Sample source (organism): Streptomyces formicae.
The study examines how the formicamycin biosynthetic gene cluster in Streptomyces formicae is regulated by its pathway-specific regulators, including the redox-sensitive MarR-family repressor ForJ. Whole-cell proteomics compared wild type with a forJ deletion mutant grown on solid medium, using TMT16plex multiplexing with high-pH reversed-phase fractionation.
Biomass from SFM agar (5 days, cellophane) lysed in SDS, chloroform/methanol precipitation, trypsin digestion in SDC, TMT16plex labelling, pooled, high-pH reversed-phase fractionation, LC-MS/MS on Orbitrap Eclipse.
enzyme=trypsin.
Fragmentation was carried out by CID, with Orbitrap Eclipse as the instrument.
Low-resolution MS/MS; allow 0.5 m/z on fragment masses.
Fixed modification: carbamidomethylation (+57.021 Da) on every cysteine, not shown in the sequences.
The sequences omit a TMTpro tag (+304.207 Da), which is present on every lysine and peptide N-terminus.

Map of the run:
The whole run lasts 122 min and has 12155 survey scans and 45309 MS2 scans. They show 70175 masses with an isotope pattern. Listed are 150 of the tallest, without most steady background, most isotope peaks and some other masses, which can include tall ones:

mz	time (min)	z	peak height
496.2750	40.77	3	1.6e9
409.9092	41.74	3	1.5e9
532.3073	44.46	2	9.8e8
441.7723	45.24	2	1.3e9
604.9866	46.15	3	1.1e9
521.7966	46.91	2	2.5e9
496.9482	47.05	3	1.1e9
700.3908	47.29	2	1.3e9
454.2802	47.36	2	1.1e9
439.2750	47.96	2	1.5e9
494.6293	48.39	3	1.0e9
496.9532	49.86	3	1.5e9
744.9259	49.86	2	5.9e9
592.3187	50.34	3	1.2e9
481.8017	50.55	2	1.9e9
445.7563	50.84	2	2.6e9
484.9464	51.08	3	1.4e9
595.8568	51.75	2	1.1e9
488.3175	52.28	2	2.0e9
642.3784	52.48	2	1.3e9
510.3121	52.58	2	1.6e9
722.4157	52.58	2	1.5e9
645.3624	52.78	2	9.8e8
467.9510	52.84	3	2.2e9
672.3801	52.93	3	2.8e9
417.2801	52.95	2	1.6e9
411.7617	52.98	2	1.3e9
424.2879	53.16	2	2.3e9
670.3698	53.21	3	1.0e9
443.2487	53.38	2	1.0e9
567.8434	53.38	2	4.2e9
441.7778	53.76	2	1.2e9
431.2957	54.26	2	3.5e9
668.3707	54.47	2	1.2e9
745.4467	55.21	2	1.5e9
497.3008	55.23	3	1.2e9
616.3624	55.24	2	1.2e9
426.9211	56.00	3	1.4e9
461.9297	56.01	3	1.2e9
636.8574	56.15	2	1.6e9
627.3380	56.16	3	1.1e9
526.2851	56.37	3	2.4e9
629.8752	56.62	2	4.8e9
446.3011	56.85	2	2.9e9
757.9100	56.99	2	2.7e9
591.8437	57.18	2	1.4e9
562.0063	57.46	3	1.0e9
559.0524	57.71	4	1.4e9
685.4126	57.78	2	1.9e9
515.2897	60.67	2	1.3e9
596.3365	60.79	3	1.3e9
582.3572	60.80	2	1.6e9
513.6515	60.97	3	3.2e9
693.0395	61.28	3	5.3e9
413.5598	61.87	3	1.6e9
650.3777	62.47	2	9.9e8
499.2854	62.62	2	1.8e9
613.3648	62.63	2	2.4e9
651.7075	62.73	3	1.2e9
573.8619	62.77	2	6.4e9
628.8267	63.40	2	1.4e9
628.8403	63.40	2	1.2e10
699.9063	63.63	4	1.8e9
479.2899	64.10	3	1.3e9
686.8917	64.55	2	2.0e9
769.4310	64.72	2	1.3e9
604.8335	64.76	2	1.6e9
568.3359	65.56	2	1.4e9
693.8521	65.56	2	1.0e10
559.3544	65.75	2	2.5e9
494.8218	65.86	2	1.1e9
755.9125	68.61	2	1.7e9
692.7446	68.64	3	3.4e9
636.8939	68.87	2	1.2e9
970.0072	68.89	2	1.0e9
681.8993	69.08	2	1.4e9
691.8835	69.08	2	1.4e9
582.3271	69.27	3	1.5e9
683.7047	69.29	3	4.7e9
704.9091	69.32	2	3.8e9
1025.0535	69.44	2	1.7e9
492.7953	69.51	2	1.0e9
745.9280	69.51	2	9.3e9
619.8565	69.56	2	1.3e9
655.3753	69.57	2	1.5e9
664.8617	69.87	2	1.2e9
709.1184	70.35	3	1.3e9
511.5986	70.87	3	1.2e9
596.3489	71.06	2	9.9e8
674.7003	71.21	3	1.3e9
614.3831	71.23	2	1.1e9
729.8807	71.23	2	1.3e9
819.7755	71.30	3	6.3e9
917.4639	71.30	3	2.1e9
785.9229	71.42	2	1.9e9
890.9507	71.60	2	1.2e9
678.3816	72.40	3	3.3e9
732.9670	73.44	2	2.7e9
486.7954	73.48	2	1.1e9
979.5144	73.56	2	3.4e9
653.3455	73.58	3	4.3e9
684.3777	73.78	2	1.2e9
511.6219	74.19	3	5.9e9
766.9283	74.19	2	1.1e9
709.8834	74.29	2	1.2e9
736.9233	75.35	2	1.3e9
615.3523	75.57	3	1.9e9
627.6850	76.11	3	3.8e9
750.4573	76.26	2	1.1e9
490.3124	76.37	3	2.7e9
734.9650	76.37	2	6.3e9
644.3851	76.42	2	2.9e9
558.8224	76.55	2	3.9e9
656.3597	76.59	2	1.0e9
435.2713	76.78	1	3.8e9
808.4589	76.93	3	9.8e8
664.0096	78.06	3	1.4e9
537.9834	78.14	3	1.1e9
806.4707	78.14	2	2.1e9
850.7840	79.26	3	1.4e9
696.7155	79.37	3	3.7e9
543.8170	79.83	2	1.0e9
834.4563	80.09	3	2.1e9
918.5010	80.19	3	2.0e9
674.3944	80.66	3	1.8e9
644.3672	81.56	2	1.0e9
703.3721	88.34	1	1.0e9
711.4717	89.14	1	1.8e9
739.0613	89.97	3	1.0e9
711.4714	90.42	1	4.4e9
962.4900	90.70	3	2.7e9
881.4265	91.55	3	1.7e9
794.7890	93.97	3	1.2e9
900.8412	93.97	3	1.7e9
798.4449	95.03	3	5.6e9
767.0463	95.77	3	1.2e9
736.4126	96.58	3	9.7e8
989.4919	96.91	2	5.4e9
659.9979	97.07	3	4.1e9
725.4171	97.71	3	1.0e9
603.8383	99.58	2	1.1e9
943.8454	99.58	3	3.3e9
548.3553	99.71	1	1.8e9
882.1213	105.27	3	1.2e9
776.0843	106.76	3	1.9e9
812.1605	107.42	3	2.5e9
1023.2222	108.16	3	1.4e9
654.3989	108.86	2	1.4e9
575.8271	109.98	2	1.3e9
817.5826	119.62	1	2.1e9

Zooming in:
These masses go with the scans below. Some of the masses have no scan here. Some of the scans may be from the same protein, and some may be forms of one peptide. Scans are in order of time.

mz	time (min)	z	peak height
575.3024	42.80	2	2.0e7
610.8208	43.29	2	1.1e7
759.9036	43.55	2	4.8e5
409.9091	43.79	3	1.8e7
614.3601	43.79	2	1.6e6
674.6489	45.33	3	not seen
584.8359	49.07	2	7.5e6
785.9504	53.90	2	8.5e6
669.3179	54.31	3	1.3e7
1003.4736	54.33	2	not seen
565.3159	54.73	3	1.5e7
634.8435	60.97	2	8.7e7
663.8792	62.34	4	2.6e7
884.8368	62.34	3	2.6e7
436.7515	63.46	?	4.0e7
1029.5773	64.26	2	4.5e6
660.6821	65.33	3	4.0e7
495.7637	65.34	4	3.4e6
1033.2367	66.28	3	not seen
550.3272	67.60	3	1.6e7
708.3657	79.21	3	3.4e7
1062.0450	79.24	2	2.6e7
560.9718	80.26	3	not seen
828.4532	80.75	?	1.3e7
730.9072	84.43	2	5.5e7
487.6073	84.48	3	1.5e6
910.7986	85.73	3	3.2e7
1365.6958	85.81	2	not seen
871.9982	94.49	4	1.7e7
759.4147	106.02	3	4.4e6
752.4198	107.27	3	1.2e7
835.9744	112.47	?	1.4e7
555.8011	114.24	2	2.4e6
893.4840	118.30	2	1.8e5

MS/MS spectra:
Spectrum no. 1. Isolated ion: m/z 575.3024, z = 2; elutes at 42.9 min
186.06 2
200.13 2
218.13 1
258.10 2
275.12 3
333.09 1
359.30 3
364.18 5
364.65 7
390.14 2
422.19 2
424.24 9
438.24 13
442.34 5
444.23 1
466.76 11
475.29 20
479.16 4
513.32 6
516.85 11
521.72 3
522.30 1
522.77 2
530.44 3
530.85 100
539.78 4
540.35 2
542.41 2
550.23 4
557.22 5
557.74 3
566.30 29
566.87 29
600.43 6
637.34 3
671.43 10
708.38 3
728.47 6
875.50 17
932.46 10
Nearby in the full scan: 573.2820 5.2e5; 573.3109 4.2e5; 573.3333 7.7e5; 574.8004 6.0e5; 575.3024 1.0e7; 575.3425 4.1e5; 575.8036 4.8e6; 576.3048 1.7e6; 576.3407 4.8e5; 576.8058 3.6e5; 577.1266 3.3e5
Proposed peptide: HASAGFGQA (confidence 0.99)
Ions assigned: y2 218.13; y3 275.12; y5 479.16; y6 550.23; y7 637.34; y8 708.38; b1 442.34; b2 513.32; b3 600.43; b4 671.43; b5 728.47; b6 875.50; b6++ 438.24; b7 932.46; b7++ 466.76; b8++ 530.85; y2-H2O 200.13; p-H2O++ 566.30

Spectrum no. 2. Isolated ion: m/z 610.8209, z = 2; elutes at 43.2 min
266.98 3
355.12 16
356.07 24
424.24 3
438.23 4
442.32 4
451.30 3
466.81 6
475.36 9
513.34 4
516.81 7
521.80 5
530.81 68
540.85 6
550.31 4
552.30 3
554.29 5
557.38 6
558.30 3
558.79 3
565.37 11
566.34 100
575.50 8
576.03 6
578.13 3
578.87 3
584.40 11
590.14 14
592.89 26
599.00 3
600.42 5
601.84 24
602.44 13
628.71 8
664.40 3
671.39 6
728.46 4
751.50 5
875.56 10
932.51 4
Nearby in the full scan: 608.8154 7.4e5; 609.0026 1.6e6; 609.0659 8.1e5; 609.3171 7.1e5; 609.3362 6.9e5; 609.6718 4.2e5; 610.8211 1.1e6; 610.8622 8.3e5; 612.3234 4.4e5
Compared with scan 1, the neutral mass is about 71.04 Da heavier. Shared peaks include scan 1's b1, b2, b3, b4, b5, b6, b7 and b8++. Shifted by that mass: that scan's y5 to 550.31 (y6 here).
Proposed peptide: HASAGFGQAA (confidence 0.99)
Ions assigned: y6 550.31; b1 442.32; b2 513.34; b3 600.42; b4 671.39; b5 728.46; b6 875.56; b7 932.51; b8++ 530.81; b9++ 566.34; y5-H2O 475.36; p-H2O++ 601.84

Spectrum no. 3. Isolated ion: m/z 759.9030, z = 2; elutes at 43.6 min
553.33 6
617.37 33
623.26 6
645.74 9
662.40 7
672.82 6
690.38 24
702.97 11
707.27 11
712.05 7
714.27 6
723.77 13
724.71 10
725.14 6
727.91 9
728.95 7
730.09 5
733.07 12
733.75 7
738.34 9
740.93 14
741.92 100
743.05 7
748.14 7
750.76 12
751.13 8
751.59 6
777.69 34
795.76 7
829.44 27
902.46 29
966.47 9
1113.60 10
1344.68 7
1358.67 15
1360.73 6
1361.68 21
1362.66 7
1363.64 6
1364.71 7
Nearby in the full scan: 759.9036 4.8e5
Proposed peptide: TFHPDSGGAAVR (confidence 0.99)
Ions assigned: y7 617.37; y9 829.44; y10 966.47; y11 1113.60; b2 553.33; b3 690.38; b5 902.46; b11 1344.68; b11++ 672.82; y8-H2O 714.27; a3 662.40; p-H2O++ 750.76

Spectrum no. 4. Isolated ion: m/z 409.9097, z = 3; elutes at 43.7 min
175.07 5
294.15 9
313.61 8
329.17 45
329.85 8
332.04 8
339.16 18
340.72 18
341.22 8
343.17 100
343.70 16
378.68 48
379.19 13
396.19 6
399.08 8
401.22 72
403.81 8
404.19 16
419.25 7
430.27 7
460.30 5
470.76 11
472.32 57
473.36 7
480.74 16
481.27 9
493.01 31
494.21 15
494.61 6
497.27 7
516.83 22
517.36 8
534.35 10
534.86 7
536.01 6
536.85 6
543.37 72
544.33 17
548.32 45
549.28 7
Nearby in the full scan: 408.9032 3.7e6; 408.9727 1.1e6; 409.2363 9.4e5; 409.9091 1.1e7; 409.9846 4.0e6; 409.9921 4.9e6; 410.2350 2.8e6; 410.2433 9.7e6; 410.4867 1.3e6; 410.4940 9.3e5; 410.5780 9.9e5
Proposed peptide: NEHAALLR (confidence 0.99)
Ions assigned: y1 175.07; y3 401.22; y4 472.32; y5 543.37; y6++ 340.72; b1 419.25; b2 548.32; b3++ 343.17; b4++ 378.68; b6++ 470.76; p-H2O+++ 404.19; y4 13C 473.36; y5 13C 544.33; b2 13C 549.28

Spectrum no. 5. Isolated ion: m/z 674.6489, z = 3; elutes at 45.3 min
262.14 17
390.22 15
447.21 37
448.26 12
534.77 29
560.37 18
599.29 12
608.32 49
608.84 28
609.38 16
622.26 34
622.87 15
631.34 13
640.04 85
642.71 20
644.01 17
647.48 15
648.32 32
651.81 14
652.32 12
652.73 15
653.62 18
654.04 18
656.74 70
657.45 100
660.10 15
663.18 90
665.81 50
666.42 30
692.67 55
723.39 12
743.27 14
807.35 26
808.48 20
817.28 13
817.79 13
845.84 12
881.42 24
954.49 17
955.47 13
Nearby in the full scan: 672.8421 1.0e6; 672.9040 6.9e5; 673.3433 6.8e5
Proposed peptide: YATGEQNM[Oxidation]SCLGGASR (confidence 0.99)
Ions assigned: y2 262.14; y4 390.22; y5 447.21; y6 560.37; y8 807.35; y10++ 534.77; y12++ 663.18; b8++ 608.32; b9++ 651.81; b13++ 845.84; b3-H2O 622.26; b6 or y9 954.49; y5 13C 448.26

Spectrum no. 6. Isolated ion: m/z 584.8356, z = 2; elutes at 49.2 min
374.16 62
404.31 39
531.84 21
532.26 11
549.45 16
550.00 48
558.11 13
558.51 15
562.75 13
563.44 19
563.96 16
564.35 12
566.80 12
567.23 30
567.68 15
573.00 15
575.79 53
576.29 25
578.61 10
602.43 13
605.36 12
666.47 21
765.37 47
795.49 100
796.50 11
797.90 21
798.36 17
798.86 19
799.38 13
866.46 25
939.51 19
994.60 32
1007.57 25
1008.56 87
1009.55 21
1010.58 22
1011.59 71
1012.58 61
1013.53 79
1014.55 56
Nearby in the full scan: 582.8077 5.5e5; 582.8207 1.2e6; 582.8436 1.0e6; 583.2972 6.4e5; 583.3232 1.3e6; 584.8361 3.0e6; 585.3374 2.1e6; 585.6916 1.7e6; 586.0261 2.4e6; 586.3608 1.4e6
Proposed peptide: VYVEAQR (confidence 0.99)
Ions assigned: y3 374.16; y5 602.43; y6 765.37; b1 404.31; b2 567.23; b3 666.47; b4 795.49; b5 866.46; b6 994.60; p-H2O++ 575.79; b4 13C 796.50

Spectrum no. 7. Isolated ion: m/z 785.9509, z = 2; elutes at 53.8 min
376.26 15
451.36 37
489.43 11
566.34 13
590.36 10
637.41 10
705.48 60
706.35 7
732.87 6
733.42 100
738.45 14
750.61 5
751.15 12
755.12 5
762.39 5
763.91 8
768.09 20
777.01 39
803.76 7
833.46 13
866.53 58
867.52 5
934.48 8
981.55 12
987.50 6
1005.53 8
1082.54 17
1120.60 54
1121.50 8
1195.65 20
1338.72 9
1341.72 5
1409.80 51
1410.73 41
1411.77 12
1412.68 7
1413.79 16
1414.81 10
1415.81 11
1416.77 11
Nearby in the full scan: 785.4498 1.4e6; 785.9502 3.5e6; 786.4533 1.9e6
Proposed peptide: ALTDGATADK (confidence 0.99)
Ions assigned: y1 451.36; y2 566.34; y3 637.41; y4 738.45; y6 866.53; y7 981.55; y8 1082.54; y9 1195.65; b1 376.26; b2 489.43; b3 590.36; b4 705.48; b5 762.39; b6 833.46; b7 934.48; b8 1005.53; b9 1120.60; b8-H2O 987.50; p-H2O++ 777.01; b4 13C 706.35; y6 13C 867.52; b9 13C 1121.50

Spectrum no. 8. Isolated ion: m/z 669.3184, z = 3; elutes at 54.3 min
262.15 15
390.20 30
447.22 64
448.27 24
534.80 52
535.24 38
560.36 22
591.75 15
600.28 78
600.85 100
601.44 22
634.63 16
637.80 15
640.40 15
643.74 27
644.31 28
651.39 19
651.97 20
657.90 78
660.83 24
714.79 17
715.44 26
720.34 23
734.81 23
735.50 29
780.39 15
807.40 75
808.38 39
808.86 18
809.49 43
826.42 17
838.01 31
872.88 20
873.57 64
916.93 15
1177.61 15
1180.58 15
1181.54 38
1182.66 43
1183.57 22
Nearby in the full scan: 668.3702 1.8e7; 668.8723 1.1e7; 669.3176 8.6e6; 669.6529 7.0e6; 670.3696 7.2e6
Relative to scan 5, this peptide measures about 15.99 Da lighter. The peaks in common include scan 5's y2, y4, y5, y6 and y8. Shifted by that mass, divided by the ion's charge: scan 5's b8++ to 600.28, b9++ to 643.74.
Proposed peptide: YATGEQNMSCLGGASR (confidence 0.99)
Ions assigned: y2 262.15; y4 390.20; y5 447.22; y6 560.36; y7 720.34; y8 807.40; y11 1180.58; y14++ 734.81; b3 640.40; b5 826.42; b7++ 534.80; b8++ 600.28; b9++ 643.74; b11++ 780.39; b12++ 808.86; b14++ 872.88; b8-H2O 1181.54; b10-H2O++ 714.79; y5 13C 448.27; y8 13C 808.38

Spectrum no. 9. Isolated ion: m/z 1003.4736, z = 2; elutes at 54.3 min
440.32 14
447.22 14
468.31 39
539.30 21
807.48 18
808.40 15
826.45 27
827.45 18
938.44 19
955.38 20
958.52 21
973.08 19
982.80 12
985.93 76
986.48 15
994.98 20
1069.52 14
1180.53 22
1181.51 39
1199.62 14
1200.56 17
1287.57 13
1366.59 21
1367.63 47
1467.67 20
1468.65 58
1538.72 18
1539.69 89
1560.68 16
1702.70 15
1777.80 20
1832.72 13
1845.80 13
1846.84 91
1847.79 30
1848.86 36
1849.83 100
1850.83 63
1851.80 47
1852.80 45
Same neutral mass as scan 8, in a different charge state and at about the same time. Shared peaks include that scan's b5, y5, y8 and y11.
Proposed peptide: YATGEQNMSCLGGASR (confidence 0.90)
Ions assigned: y5 447.22; y8 807.48; y9 938.44; y11 1180.53; y13 1366.59; y14 1467.67; y15 1538.72; b1 468.31; b2 539.30; b5 826.45; b8 1199.62; b8-H2O 1181.51; a1 440.32; b5 13C 827.45

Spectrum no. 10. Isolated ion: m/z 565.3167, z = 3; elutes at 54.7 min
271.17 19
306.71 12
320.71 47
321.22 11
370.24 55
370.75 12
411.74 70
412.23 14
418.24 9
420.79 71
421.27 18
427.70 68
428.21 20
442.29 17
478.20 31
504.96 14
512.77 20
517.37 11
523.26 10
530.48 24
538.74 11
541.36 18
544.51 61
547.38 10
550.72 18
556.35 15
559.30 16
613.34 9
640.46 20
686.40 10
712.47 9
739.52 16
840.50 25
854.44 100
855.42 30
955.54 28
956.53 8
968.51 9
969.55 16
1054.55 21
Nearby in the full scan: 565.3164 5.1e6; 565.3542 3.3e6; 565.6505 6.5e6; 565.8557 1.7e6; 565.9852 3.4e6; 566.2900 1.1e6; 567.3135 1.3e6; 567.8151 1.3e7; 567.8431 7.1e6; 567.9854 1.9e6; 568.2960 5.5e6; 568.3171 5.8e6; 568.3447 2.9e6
Proposed peptide: HVVVTPAYYNAR (confidence 0.99)
Ions assigned: y4 523.26; y5 686.40; y7 854.44; y7++ 427.70; y8 955.54; y8++ 478.20; y9 1054.55; b1 442.29; b2 541.36; b2++ 271.17; b3 640.46; b3++ 320.71; b4 739.52; b4++ 370.24; b5 840.50; b5++ 420.79; b7++ 504.96; p-H2O+++ 559.30; y7 13C 855.42; y8 13C 956.53

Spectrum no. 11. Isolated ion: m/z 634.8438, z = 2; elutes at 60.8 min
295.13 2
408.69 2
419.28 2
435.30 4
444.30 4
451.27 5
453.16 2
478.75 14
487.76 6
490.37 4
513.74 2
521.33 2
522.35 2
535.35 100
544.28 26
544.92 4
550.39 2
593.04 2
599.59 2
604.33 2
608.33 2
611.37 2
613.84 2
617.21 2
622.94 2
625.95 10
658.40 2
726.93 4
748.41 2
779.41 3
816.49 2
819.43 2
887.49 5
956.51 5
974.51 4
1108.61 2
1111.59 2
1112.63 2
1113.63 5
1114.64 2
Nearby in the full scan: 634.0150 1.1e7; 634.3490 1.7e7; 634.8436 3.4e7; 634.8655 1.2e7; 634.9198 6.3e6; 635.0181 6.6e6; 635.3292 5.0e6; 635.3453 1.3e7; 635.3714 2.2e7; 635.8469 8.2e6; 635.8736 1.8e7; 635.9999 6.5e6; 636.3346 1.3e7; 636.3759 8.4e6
Proposed peptide: NAPAGTASLY (confidence 0.90)
Ions assigned: y8 779.41; b1 419.28; b2 490.37; b4 658.40; b6 816.49; b7 887.49; b8 974.51; y4-H2O 435.30; b8-H2O 956.51; p-H2O++ 625.95

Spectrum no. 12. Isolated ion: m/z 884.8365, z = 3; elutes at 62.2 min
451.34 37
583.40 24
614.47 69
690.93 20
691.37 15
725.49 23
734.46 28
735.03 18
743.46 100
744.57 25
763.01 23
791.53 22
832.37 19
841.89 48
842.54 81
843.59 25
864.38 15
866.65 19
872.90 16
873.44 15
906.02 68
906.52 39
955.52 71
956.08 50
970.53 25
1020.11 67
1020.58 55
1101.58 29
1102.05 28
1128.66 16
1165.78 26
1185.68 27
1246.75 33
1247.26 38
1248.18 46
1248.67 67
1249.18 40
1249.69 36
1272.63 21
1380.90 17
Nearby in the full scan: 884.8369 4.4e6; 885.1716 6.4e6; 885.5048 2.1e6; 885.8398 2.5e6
Proposed peptide: VRPGAPLAVSQSGGTQVEYK (confidence 0.99)
Ions assigned: y1 451.34; y2 614.47; y3 743.46; y4 842.54; y7 1128.66; y8 1185.68; y9 1272.63; b9 1165.78; b9++ 583.40; b11 1380.90; b11++ 690.93; b12++ 734.46; b13++ 763.01; b14++ 791.53; b15++ 841.89; b16++ 906.02; b17++ 955.52; b18++ 1020.11; b19++ 1101.58; y3-H2O or b12-H2O++ 725.49; y4 13C 843.59

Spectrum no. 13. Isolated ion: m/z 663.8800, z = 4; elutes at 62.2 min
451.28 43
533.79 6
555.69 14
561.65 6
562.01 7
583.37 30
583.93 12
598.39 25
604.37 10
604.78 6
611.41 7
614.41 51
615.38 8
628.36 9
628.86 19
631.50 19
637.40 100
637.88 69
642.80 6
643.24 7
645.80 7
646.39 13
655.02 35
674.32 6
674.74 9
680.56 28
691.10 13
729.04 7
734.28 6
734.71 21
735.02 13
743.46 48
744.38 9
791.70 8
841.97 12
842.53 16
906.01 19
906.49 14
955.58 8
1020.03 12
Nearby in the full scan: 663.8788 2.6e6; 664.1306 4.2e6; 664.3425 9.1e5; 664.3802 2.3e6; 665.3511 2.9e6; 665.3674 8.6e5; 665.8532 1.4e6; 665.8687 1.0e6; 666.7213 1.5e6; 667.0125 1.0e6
The same neutral mass as scan 12, in a different charge state and at about the same time. Recurring here: that scan's b15++, b16++, b17++, b18++, y1, y2, y3 and y4.
Proposed peptide: VRPGAPLAVSQSGGTQVEYK (confidence 0.99)
Ions assigned: y1 451.28; y2 614.41; y3 743.46; y4 842.53; b8++ 533.79; b9++ 583.37; b11++ 691.10; b12++ 734.71; b14++ 791.70; b15++ 841.97; b16++ 906.01; b17++ 955.58; b18++ 1020.03; y2 13C 615.38

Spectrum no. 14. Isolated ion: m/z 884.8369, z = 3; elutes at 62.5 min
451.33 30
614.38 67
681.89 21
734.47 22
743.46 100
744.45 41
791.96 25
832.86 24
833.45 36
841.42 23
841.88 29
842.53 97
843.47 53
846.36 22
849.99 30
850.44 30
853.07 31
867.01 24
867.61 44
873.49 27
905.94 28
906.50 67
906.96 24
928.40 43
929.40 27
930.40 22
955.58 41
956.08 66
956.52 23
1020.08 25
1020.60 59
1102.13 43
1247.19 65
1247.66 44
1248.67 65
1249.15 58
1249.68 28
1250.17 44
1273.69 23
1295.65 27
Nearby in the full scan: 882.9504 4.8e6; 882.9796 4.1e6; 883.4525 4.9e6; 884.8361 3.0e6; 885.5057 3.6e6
The same precursor as scan 12 and at about the same time. Shared peaks include scan 12's b15++, b16++, b17++, b18++, y1, y2, y3 and y4.
Proposed peptide: VRPGAPLAVSQSGGTQVEYK (confidence 0.90)
Ions assigned: y1 451.33; y2 614.38; y3 743.46; y4 842.53; b12++ 734.47; b15++ 841.88; b16++ 906.50; b17++ 955.58; b18++ 1020.08; b11-H2O++ 681.89; y4 13C 843.47

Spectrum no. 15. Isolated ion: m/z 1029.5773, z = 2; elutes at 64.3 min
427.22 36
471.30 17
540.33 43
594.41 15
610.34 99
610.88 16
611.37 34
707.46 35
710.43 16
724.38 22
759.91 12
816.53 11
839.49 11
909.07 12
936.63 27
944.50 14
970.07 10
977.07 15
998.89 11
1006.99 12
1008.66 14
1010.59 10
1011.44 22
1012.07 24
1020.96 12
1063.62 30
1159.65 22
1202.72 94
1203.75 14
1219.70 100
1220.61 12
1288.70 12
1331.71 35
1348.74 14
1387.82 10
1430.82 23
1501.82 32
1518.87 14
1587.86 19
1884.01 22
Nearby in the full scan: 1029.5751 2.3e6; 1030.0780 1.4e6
Proposed peptide: no confident match

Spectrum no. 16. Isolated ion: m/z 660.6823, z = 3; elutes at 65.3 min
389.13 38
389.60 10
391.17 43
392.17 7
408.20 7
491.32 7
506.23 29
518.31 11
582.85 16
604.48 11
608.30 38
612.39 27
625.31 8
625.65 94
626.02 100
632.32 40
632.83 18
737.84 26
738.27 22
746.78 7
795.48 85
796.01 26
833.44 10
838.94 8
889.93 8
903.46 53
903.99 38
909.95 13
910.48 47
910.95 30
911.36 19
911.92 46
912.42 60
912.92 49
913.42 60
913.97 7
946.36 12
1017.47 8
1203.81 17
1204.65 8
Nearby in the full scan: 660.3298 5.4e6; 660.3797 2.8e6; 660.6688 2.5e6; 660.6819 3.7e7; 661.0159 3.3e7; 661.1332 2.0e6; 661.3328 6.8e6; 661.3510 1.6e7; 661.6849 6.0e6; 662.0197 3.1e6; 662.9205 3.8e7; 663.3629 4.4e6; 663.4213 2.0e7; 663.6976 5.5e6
Proposed peptide: SVLTQLAADRDDSER (confidence 0.99)
Ions assigned: y3 391.17; y4 506.23; y6++ 389.13; b2 491.32; b3 604.48; b5 833.44; b9 1203.81; b11++ 737.84; b13++ 838.94; b14++ 903.46; y8-NH3 or b6 946.36; b9 13C 1204.65

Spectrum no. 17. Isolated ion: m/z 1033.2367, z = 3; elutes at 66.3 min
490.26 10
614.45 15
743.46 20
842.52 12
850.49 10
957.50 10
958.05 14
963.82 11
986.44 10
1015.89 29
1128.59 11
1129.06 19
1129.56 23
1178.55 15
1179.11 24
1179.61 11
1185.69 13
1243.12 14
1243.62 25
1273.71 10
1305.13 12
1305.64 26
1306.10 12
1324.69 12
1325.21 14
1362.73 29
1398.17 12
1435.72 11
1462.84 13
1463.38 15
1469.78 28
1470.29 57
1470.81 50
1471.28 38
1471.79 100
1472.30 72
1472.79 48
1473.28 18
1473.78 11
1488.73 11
Against scan 13, this peptide measures about 445.20 Da heavier. Shared peaks include that scan's y2, y3 and y4. Shifted by that mass, divided by the ion's charge: that scan's b12++ to 957.50 (b16++ here), b16++ to 1129.06 (b20++ here), b17++ to 1178.55 (b21++ here), b18++ to 1243.12 (b22++ here).
Proposed peptide: ANPYVRPGAPLAVSQSGGTQVEYK (confidence 0.90)
Ions assigned: y2 614.45; y3 743.46; y4 842.52; y7 1128.59; y8 1185.69; y22++ 1305.13; b2 490.26; b16++ 957.50; b20++ 1129.06; b21++ 1178.55; b22++ 1243.12; b23++ 1324.69; y11-H2O 1469.78; y11-NH3 1470.81

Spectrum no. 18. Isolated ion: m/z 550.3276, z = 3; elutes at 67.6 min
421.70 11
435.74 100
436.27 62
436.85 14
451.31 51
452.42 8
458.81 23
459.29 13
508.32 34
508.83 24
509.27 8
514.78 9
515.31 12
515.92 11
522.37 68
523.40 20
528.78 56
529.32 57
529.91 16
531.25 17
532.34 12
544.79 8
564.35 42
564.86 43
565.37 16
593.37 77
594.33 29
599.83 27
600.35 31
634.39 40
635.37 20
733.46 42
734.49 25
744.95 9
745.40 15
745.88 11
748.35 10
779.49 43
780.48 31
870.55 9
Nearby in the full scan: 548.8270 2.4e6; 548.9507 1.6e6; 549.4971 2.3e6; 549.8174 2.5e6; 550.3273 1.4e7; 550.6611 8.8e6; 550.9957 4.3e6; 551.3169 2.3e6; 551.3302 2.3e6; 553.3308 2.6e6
Proposed peptide: SLEVHWAAK (confidence 0.99)
Ions assigned: y1 451.31; y2 522.37; y3 593.37; y4 779.49; y5++ 458.81; y6++ 508.32; b3 634.39; b4 733.46; b5 870.55; b5++ 435.74; b6++ 528.78; b7++ 564.35; b8++ 599.83; y1 13C 452.42; y2 13C 523.40; y3 13C 594.33; b3 13C 635.37; b4 13C 734.49

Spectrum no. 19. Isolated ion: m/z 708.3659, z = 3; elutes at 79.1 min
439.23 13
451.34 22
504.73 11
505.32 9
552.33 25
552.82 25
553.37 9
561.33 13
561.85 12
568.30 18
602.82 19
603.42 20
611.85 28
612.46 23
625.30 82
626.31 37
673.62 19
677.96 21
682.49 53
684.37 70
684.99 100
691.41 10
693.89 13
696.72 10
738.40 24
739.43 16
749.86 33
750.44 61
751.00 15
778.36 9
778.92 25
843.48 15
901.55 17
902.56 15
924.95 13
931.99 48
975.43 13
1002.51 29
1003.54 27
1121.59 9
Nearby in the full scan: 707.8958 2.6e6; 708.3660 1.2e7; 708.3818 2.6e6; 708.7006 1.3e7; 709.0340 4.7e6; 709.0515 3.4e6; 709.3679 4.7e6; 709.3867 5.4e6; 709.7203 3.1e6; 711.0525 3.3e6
Proposed peptide: IGESTDTITYLGEYTR (confidence 0.90)
Ions assigned: y3 439.23; y4 568.30; y5 625.30; y6 738.40; y7 901.55; y7++ 451.34; y8 1002.51; b4 691.41; b8 1121.59; b8++ 561.33; b9++ 611.85; b11++ 749.86; b12++ 778.36; b14++ 924.95; b8-H2O++ 552.33; b9-H2O++ 602.82; b10-H2O++ 684.37; y5 13C 626.31

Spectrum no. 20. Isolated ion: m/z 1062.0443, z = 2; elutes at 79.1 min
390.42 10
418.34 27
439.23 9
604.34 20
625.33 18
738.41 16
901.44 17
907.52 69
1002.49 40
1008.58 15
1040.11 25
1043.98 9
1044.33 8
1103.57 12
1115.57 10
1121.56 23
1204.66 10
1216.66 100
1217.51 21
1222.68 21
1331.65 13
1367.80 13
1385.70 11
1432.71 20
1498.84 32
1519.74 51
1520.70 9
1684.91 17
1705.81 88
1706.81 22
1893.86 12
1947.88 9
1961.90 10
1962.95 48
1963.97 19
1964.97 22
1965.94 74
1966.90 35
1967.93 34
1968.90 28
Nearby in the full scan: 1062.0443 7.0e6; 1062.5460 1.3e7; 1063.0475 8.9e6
Same neutral mass as scan 19, at another charge and at about the same time. The peaks in common include scan 19's b8, y3, y5, y6, y7 and y8.
Proposed peptide: IGESTDTITYLGEYTR (confidence 0.99)
Ions assigned: y3 439.23; y5 625.33; y6 738.41; y7 901.44; y8 1002.49; y9 1115.57; y10 1216.66; y11 1331.65; y12 1432.71; y13 1519.74; y15 1705.81; b1 418.34; b3 604.34; b6 907.52; b7 1008.58; b8 1121.56; b9 1222.68; b10 1385.70; b11 1498.84; b13 1684.91; b8-H2O 1103.57; b9-H2O 1204.66; b10-H2O 1367.80; a1 390.42; y10 13C 1217.51; y13 13C 1520.70; y15 13C 1706.81

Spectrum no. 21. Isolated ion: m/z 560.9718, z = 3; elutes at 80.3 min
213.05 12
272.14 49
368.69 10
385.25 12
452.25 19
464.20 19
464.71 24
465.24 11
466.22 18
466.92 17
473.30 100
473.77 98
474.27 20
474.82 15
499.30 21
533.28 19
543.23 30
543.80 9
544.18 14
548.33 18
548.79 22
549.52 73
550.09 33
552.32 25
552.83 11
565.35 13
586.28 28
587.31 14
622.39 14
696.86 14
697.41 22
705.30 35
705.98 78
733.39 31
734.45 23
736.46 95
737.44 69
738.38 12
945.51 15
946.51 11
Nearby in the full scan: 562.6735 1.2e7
Proposed peptide: FIGNPDFSNLPR (confidence 0.99)
Ions assigned: y2 272.14; y3 385.25; y4 499.30; y5 586.28; y6 733.39; y8 945.51; y8++ 473.30; b1 452.25; b2 565.35; b3 622.39; b4 736.46; b7++ 548.33; b10++ 705.30; y8-H2O++ 464.20; y5 13C 587.31; y8 13C 946.51

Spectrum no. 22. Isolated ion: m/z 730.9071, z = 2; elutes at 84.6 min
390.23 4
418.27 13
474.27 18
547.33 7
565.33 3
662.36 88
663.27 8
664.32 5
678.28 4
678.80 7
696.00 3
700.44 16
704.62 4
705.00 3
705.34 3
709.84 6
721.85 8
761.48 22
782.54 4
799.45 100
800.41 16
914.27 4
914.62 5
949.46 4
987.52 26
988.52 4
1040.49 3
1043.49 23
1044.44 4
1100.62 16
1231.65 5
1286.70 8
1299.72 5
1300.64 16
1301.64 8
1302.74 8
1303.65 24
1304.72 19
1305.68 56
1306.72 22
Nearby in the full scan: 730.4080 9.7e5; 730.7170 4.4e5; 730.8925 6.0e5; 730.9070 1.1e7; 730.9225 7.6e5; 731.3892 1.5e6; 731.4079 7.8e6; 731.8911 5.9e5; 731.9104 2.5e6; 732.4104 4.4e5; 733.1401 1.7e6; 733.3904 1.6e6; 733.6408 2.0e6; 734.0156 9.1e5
Proposed peptide: IEDVPEIWR (confidence 0.99)
Ions assigned: y3 474.27; y5 700.44; y6 799.45; y8 1043.49; b1 418.27; b2 547.33; b3 662.36; b4 761.48; b6 987.52; b7 1100.62; b8 1286.70; y6-NH3 782.54; a1 390.23; p-H2O++ 721.85; b3 13C 663.27; y6 13C 800.41; b6 13C 988.52; y8 13C 1044.44

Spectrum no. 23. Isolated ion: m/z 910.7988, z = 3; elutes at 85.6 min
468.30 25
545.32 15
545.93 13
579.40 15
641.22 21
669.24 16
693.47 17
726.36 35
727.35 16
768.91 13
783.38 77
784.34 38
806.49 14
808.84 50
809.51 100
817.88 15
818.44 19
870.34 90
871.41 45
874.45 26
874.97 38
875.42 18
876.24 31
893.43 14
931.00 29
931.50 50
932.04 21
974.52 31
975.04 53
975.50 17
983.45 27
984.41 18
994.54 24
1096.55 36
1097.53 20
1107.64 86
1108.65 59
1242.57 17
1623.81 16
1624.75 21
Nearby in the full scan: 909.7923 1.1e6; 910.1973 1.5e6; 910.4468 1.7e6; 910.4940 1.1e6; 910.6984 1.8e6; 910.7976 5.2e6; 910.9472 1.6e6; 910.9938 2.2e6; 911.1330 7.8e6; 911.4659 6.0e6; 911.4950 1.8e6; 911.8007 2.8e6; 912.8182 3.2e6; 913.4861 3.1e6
Proposed peptide: YPQISTLPDDTVLISGGSEDYR (confidence 0.99)
Ions assigned: y5 669.24; y6 726.36; y7 783.38; y8 870.34; y9 983.45; y10 1096.55; y15 1623.81; b1 468.30; b3 693.47; b4 806.49; b5 893.43; b6 994.54; b7 1107.64; b12++ 817.88; b13++ 874.97; b14++ 931.50; b15++ 974.52; b12-H2O++ 808.84; y6 13C 727.35; y7 13C 784.34; y8 13C 871.41; y9 13C 984.41; y10 13C 1097.53; b7 13C 1108.65

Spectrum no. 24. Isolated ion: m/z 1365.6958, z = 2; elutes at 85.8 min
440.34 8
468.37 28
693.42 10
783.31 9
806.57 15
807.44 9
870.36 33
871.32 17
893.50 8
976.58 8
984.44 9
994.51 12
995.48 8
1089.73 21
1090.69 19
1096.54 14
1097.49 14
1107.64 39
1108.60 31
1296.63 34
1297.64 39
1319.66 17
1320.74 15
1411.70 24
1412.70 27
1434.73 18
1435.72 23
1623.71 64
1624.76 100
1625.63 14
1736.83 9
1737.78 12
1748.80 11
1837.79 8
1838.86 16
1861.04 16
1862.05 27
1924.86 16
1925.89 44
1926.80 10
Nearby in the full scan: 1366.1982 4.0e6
Same neutral mass as scan 23, in a different charge state and at about the same time. The peaks in common include that scan's b4, b5, b6, b7, y7, y8, y10 and y15.
Proposed peptide: YPQISTLPDDTVLISGGSEDYR (confidence 0.99)
Ions assigned: y7 783.31; y8 870.36; y10 1096.54; y12 1296.63; y13 1411.70; y15 1623.71; y16 1736.83; y17 1837.79; y18 1924.86; b1 468.37; b3 693.42; b4 806.57; b5 893.50; b6 994.51; b7 1107.64; b9 1319.66; b10 1434.73; b14 1861.04; b6-H2O 976.58; b7-H2O 1089.73; a1 440.34; b4 13C 807.44; y8 13C 871.32; b6 13C 995.48; b7 13C 1108.60; b9 13C 1320.74; y16 13C 1737.78

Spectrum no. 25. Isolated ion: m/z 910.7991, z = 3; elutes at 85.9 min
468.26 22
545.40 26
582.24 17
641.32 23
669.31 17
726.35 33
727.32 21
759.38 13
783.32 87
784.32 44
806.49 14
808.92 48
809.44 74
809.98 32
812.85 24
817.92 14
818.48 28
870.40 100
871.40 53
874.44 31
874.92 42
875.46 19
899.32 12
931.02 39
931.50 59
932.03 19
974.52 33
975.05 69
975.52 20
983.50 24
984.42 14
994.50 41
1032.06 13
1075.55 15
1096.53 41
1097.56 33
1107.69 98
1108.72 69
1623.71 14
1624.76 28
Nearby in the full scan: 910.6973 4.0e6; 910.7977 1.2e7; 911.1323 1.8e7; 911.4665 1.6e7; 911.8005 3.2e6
Same precursor as scan 23 and at about the same time. Shared peaks include scan 23's b15++, y5, y6, y7, y8, y9, y10 and y15.
Proposed peptide: YPQISTLPDDTVLISGGSEDYR (confidence 0.99)
Ions assigned: y4 582.24; y5 669.31; y6 726.35; y7 783.32; y8 870.40; y9 983.50; y10 1096.53; y15 1623.71; y15++ 812.85; b1 468.26; b4 806.49; b6 994.50; b7 1107.69; b12++ 817.92; b13++ 874.92; b14++ 931.50; b15++ 974.52; b11-H2O++ 759.38; b12-H2O++ 808.92; y7 13C 784.32; y8 13C 871.40; y9 13C 984.42; y10 13C 1097.56; b7 13C 1108.72

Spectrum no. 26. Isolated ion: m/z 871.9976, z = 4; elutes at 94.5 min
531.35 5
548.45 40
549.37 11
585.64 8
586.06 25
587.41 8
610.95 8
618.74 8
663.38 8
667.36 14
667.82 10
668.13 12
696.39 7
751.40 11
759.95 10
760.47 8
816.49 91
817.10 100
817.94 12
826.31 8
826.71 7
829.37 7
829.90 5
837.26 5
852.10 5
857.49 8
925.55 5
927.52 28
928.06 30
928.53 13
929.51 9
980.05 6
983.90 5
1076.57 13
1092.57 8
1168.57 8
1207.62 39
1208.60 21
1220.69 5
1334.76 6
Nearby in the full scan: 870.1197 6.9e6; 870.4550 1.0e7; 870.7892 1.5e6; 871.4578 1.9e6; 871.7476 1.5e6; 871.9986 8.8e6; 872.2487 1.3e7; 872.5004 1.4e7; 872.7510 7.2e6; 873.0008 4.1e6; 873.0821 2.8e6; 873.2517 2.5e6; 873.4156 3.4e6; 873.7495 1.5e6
Proposed peptide: ILSTSGLDEIGQLVPGKNEVYDPK (confidence 0.99)
Ions assigned: y2 548.45; y3 663.38; y4 826.71; y5 925.55; y7 1168.57; y11++ 927.52; y14++ 1076.57; y17+++ 837.26; b9 1220.69; b9++ 610.95; b12++ 759.95; b13++ 816.49; b18-H2O++ or b18-NH3++ 1207.62; y2 13C 549.37

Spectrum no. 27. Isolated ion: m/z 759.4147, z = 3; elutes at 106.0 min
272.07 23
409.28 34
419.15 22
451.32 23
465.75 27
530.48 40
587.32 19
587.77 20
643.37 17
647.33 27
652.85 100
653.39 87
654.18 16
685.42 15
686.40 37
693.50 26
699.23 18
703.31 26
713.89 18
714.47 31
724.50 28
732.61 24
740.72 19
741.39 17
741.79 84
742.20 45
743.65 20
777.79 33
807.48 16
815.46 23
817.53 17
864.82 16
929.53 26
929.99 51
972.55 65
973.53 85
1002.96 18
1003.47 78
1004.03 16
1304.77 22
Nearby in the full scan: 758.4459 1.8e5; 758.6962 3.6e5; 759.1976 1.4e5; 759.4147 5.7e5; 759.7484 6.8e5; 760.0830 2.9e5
Proposed peptide: GVLTAALENMPEVDLFPR (confidence 0.90)
Ions assigned: y2 272.07; y3 419.15; y5 647.33; y8 972.55; b6 817.53; b6++ 409.28; b7++ 465.75; b8++ 530.48; b9++ 587.77; b10 1304.77; b10++ 652.85; b13++ 815.46; b15++ 929.99; b16++ 1003.47

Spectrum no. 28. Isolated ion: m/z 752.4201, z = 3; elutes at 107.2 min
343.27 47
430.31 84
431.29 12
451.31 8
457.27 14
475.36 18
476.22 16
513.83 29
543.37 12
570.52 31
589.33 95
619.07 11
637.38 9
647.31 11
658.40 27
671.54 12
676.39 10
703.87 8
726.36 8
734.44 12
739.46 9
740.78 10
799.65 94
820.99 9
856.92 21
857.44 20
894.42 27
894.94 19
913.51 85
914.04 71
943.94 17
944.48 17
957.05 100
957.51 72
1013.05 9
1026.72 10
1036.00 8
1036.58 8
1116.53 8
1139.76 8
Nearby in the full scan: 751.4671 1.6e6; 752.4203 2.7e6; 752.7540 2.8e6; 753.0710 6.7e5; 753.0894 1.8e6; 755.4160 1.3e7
Proposed peptide: AVPVLELLDDEVDLSPAR (confidence 0.99)
Ions assigned: y3 343.27; y4 430.31; y5 543.37; y6 658.40; y10 1116.53; b2 475.36; b4 671.54; b7 1026.72; b7++ 513.83; b8 1139.76; b8++ 570.52; b12++ 799.65; b13++ 856.92; b14++ 913.51; b15++ 957.05; y7-H2O 739.46; b9-H2O++ 619.07; b2-H2O or b6++ 457.27; y4 13C 431.29

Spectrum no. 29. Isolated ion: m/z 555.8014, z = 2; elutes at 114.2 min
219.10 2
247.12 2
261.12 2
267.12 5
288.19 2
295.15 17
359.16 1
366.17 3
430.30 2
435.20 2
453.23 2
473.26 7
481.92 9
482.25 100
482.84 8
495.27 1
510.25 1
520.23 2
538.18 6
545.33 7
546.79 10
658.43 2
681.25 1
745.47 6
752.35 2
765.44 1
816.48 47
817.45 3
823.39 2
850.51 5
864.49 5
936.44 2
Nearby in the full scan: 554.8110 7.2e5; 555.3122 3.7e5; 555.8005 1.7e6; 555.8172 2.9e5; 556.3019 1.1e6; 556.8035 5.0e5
Proposed peptide: unidentified

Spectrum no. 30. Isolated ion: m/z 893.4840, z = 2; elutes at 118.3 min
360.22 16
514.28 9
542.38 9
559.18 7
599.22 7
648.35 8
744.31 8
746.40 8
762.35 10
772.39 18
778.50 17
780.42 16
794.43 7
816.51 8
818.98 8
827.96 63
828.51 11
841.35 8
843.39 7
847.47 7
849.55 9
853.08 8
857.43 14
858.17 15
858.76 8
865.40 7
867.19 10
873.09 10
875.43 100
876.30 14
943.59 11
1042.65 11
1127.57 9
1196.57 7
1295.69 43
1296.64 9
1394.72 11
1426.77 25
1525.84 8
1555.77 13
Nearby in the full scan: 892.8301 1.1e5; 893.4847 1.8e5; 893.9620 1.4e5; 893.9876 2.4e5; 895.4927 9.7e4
Proposed peptide: no peptide assigned

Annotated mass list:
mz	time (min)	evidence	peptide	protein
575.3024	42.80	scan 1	HASAGFGQA	Neprosin PEP catalytic domain-containing protein (A0A291QLY1)
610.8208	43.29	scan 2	HASAGFGQAA	Neprosin PEP catalytic domain-containing protein (A0A291QLY1)
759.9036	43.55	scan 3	TFHPDSGGAAVR	phosphatidyl-myo-inositol dimannoside synthase (A0A291Q6L5)
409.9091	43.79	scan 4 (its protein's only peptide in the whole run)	NEHAALLR	Secreted protein (A0A291QDE5) (rests on one peptide)
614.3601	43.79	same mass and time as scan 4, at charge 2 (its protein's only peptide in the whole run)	NEHAALLR	Secreted protein (A0A291QDE5) (rests on one peptide)
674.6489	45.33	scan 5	YATGEQNM[Oxidation]SCLGGASR	Neprosin PEP catalytic domain-containing protein (A0A291QLY1)
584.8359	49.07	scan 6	VYVEAQR	Putative secreted protein (A0A291Q938)
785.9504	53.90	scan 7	ALTDGATADK	Alkaline serine exoprotease A (A0A291QHZ8)
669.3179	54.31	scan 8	YATGEQNMSCLGGASR	Neprosin PEP catalytic domain-containing protein (A0A291QLY1)
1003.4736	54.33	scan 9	YATGEQNMSCLGGASR	Neprosin PEP catalytic domain-containing protein (A0A291QLY1)
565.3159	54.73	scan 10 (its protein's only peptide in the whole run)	HVVVTPAYYNAR	chitinase (A0A291Q306) (rests on one peptide)
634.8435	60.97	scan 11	NAPAGTASLY	Neprosin PEP catalytic domain-containing protein (A0A291QLY1)
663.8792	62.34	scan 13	VRPGAPLAVSQSGGTQVEYK	Neprosin PEP catalytic domain-containing protein (A0A291QLY1)
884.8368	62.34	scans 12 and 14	VRPGAPLAVSQSGGTQVEYK	Neprosin PEP catalytic domain-containing protein (A0A291QLY1)
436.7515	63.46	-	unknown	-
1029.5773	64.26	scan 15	unknown	-
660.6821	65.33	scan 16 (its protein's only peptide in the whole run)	SVLTQLAADRDDSER	Transcriptional regulator, ArsR family (A0A291QID7) (rests on one peptide)
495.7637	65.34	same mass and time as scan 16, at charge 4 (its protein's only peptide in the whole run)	SVLTQLAADRDDSER	Transcriptional regulator, ArsR family (A0A291QID7) (rests on one peptide)
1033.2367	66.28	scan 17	ANPYVRPGAPLAVSQSGGTQVEYK	Neprosin PEP catalytic domain-containing protein (A0A291QLY1)
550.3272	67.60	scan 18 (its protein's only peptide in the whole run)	SLEVHWAAK	Putative lipoprotein (A0A291Q9G3) (rests on one peptide)
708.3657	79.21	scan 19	IGESTDTITYLGEYTR	phosphatidyl-myo-inositol dimannoside synthase (A0A291Q6L5)
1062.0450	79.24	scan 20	IGESTDTITYLGEYTR	phosphatidyl-myo-inositol dimannoside synthase (A0A291Q6L5)
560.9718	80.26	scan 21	FIGNPDFSNLPR	assimilatory sulfite reductase (ferredoxin) (A0A291QIU5)
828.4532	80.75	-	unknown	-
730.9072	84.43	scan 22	IEDVPEIWR	assimilatory sulfite reductase (ferredoxin) (A0A291QIU5)
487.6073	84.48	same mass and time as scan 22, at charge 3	IEDVPEIWR	assimilatory sulfite reductase (ferredoxin) (A0A291QIU5)
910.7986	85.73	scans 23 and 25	YPQISTLPDDTVLISGGSEDYR	Putative secreted protein (A0A291Q938)
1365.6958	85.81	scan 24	YPQISTLPDDTVLISGGSEDYR	Putative secreted protein (A0A291Q938)
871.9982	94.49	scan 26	ILSTSGLDEIGQLVPGKNEVYDPK	Putative secreted protein (A0A291Q938)
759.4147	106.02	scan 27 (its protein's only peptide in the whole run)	GVLTAALENMPEVDLFPR	HigA protein (Antitoxin to HigB) (A0A291QDH5) (rests on one peptide)
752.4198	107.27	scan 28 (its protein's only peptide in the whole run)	AVPVLELLDDEVDLSPAR	Type I restriction-modification system, DNA-methyltransferase subunit M (A0A291Q946) (rests on one peptide)
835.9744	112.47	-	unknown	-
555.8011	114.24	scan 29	unknown	-
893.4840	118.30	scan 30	unknown	-

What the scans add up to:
- Scans 1, 2, 5, 8, 9, 11, 12, 13, 14 and 17: 6 peptides of Neprosin PEP catalytic domain-containing protein (KY5_7519, A0A291QLY1). These scans cover residues 124-133, 175-190, 268-291 and 351-360 of its 416 residues.
- Scans 3, 19 and 20: 2 peptides of phosphatidyl-myo-inositol dimannoside synthase (KY5_2117c, A0A291Q6L5). These scans cover residues 139-154 and 180-191 of its 380 residues.
- Scans 6, 23, 24, 25 and 26: 3 peptides of Putative secreted protein (KY5_2989, A0A291Q938). These scans cover residues 215-221, 300-323 and 448-469 of its 645 residues.
- Scans 21 and 22: 2 peptides of assimilatory sulfite reductase (ferredoxin) (KY5_6347c, A0A291QIU5). These scans cover residues 151-159 and 206-217 of its 565 residues.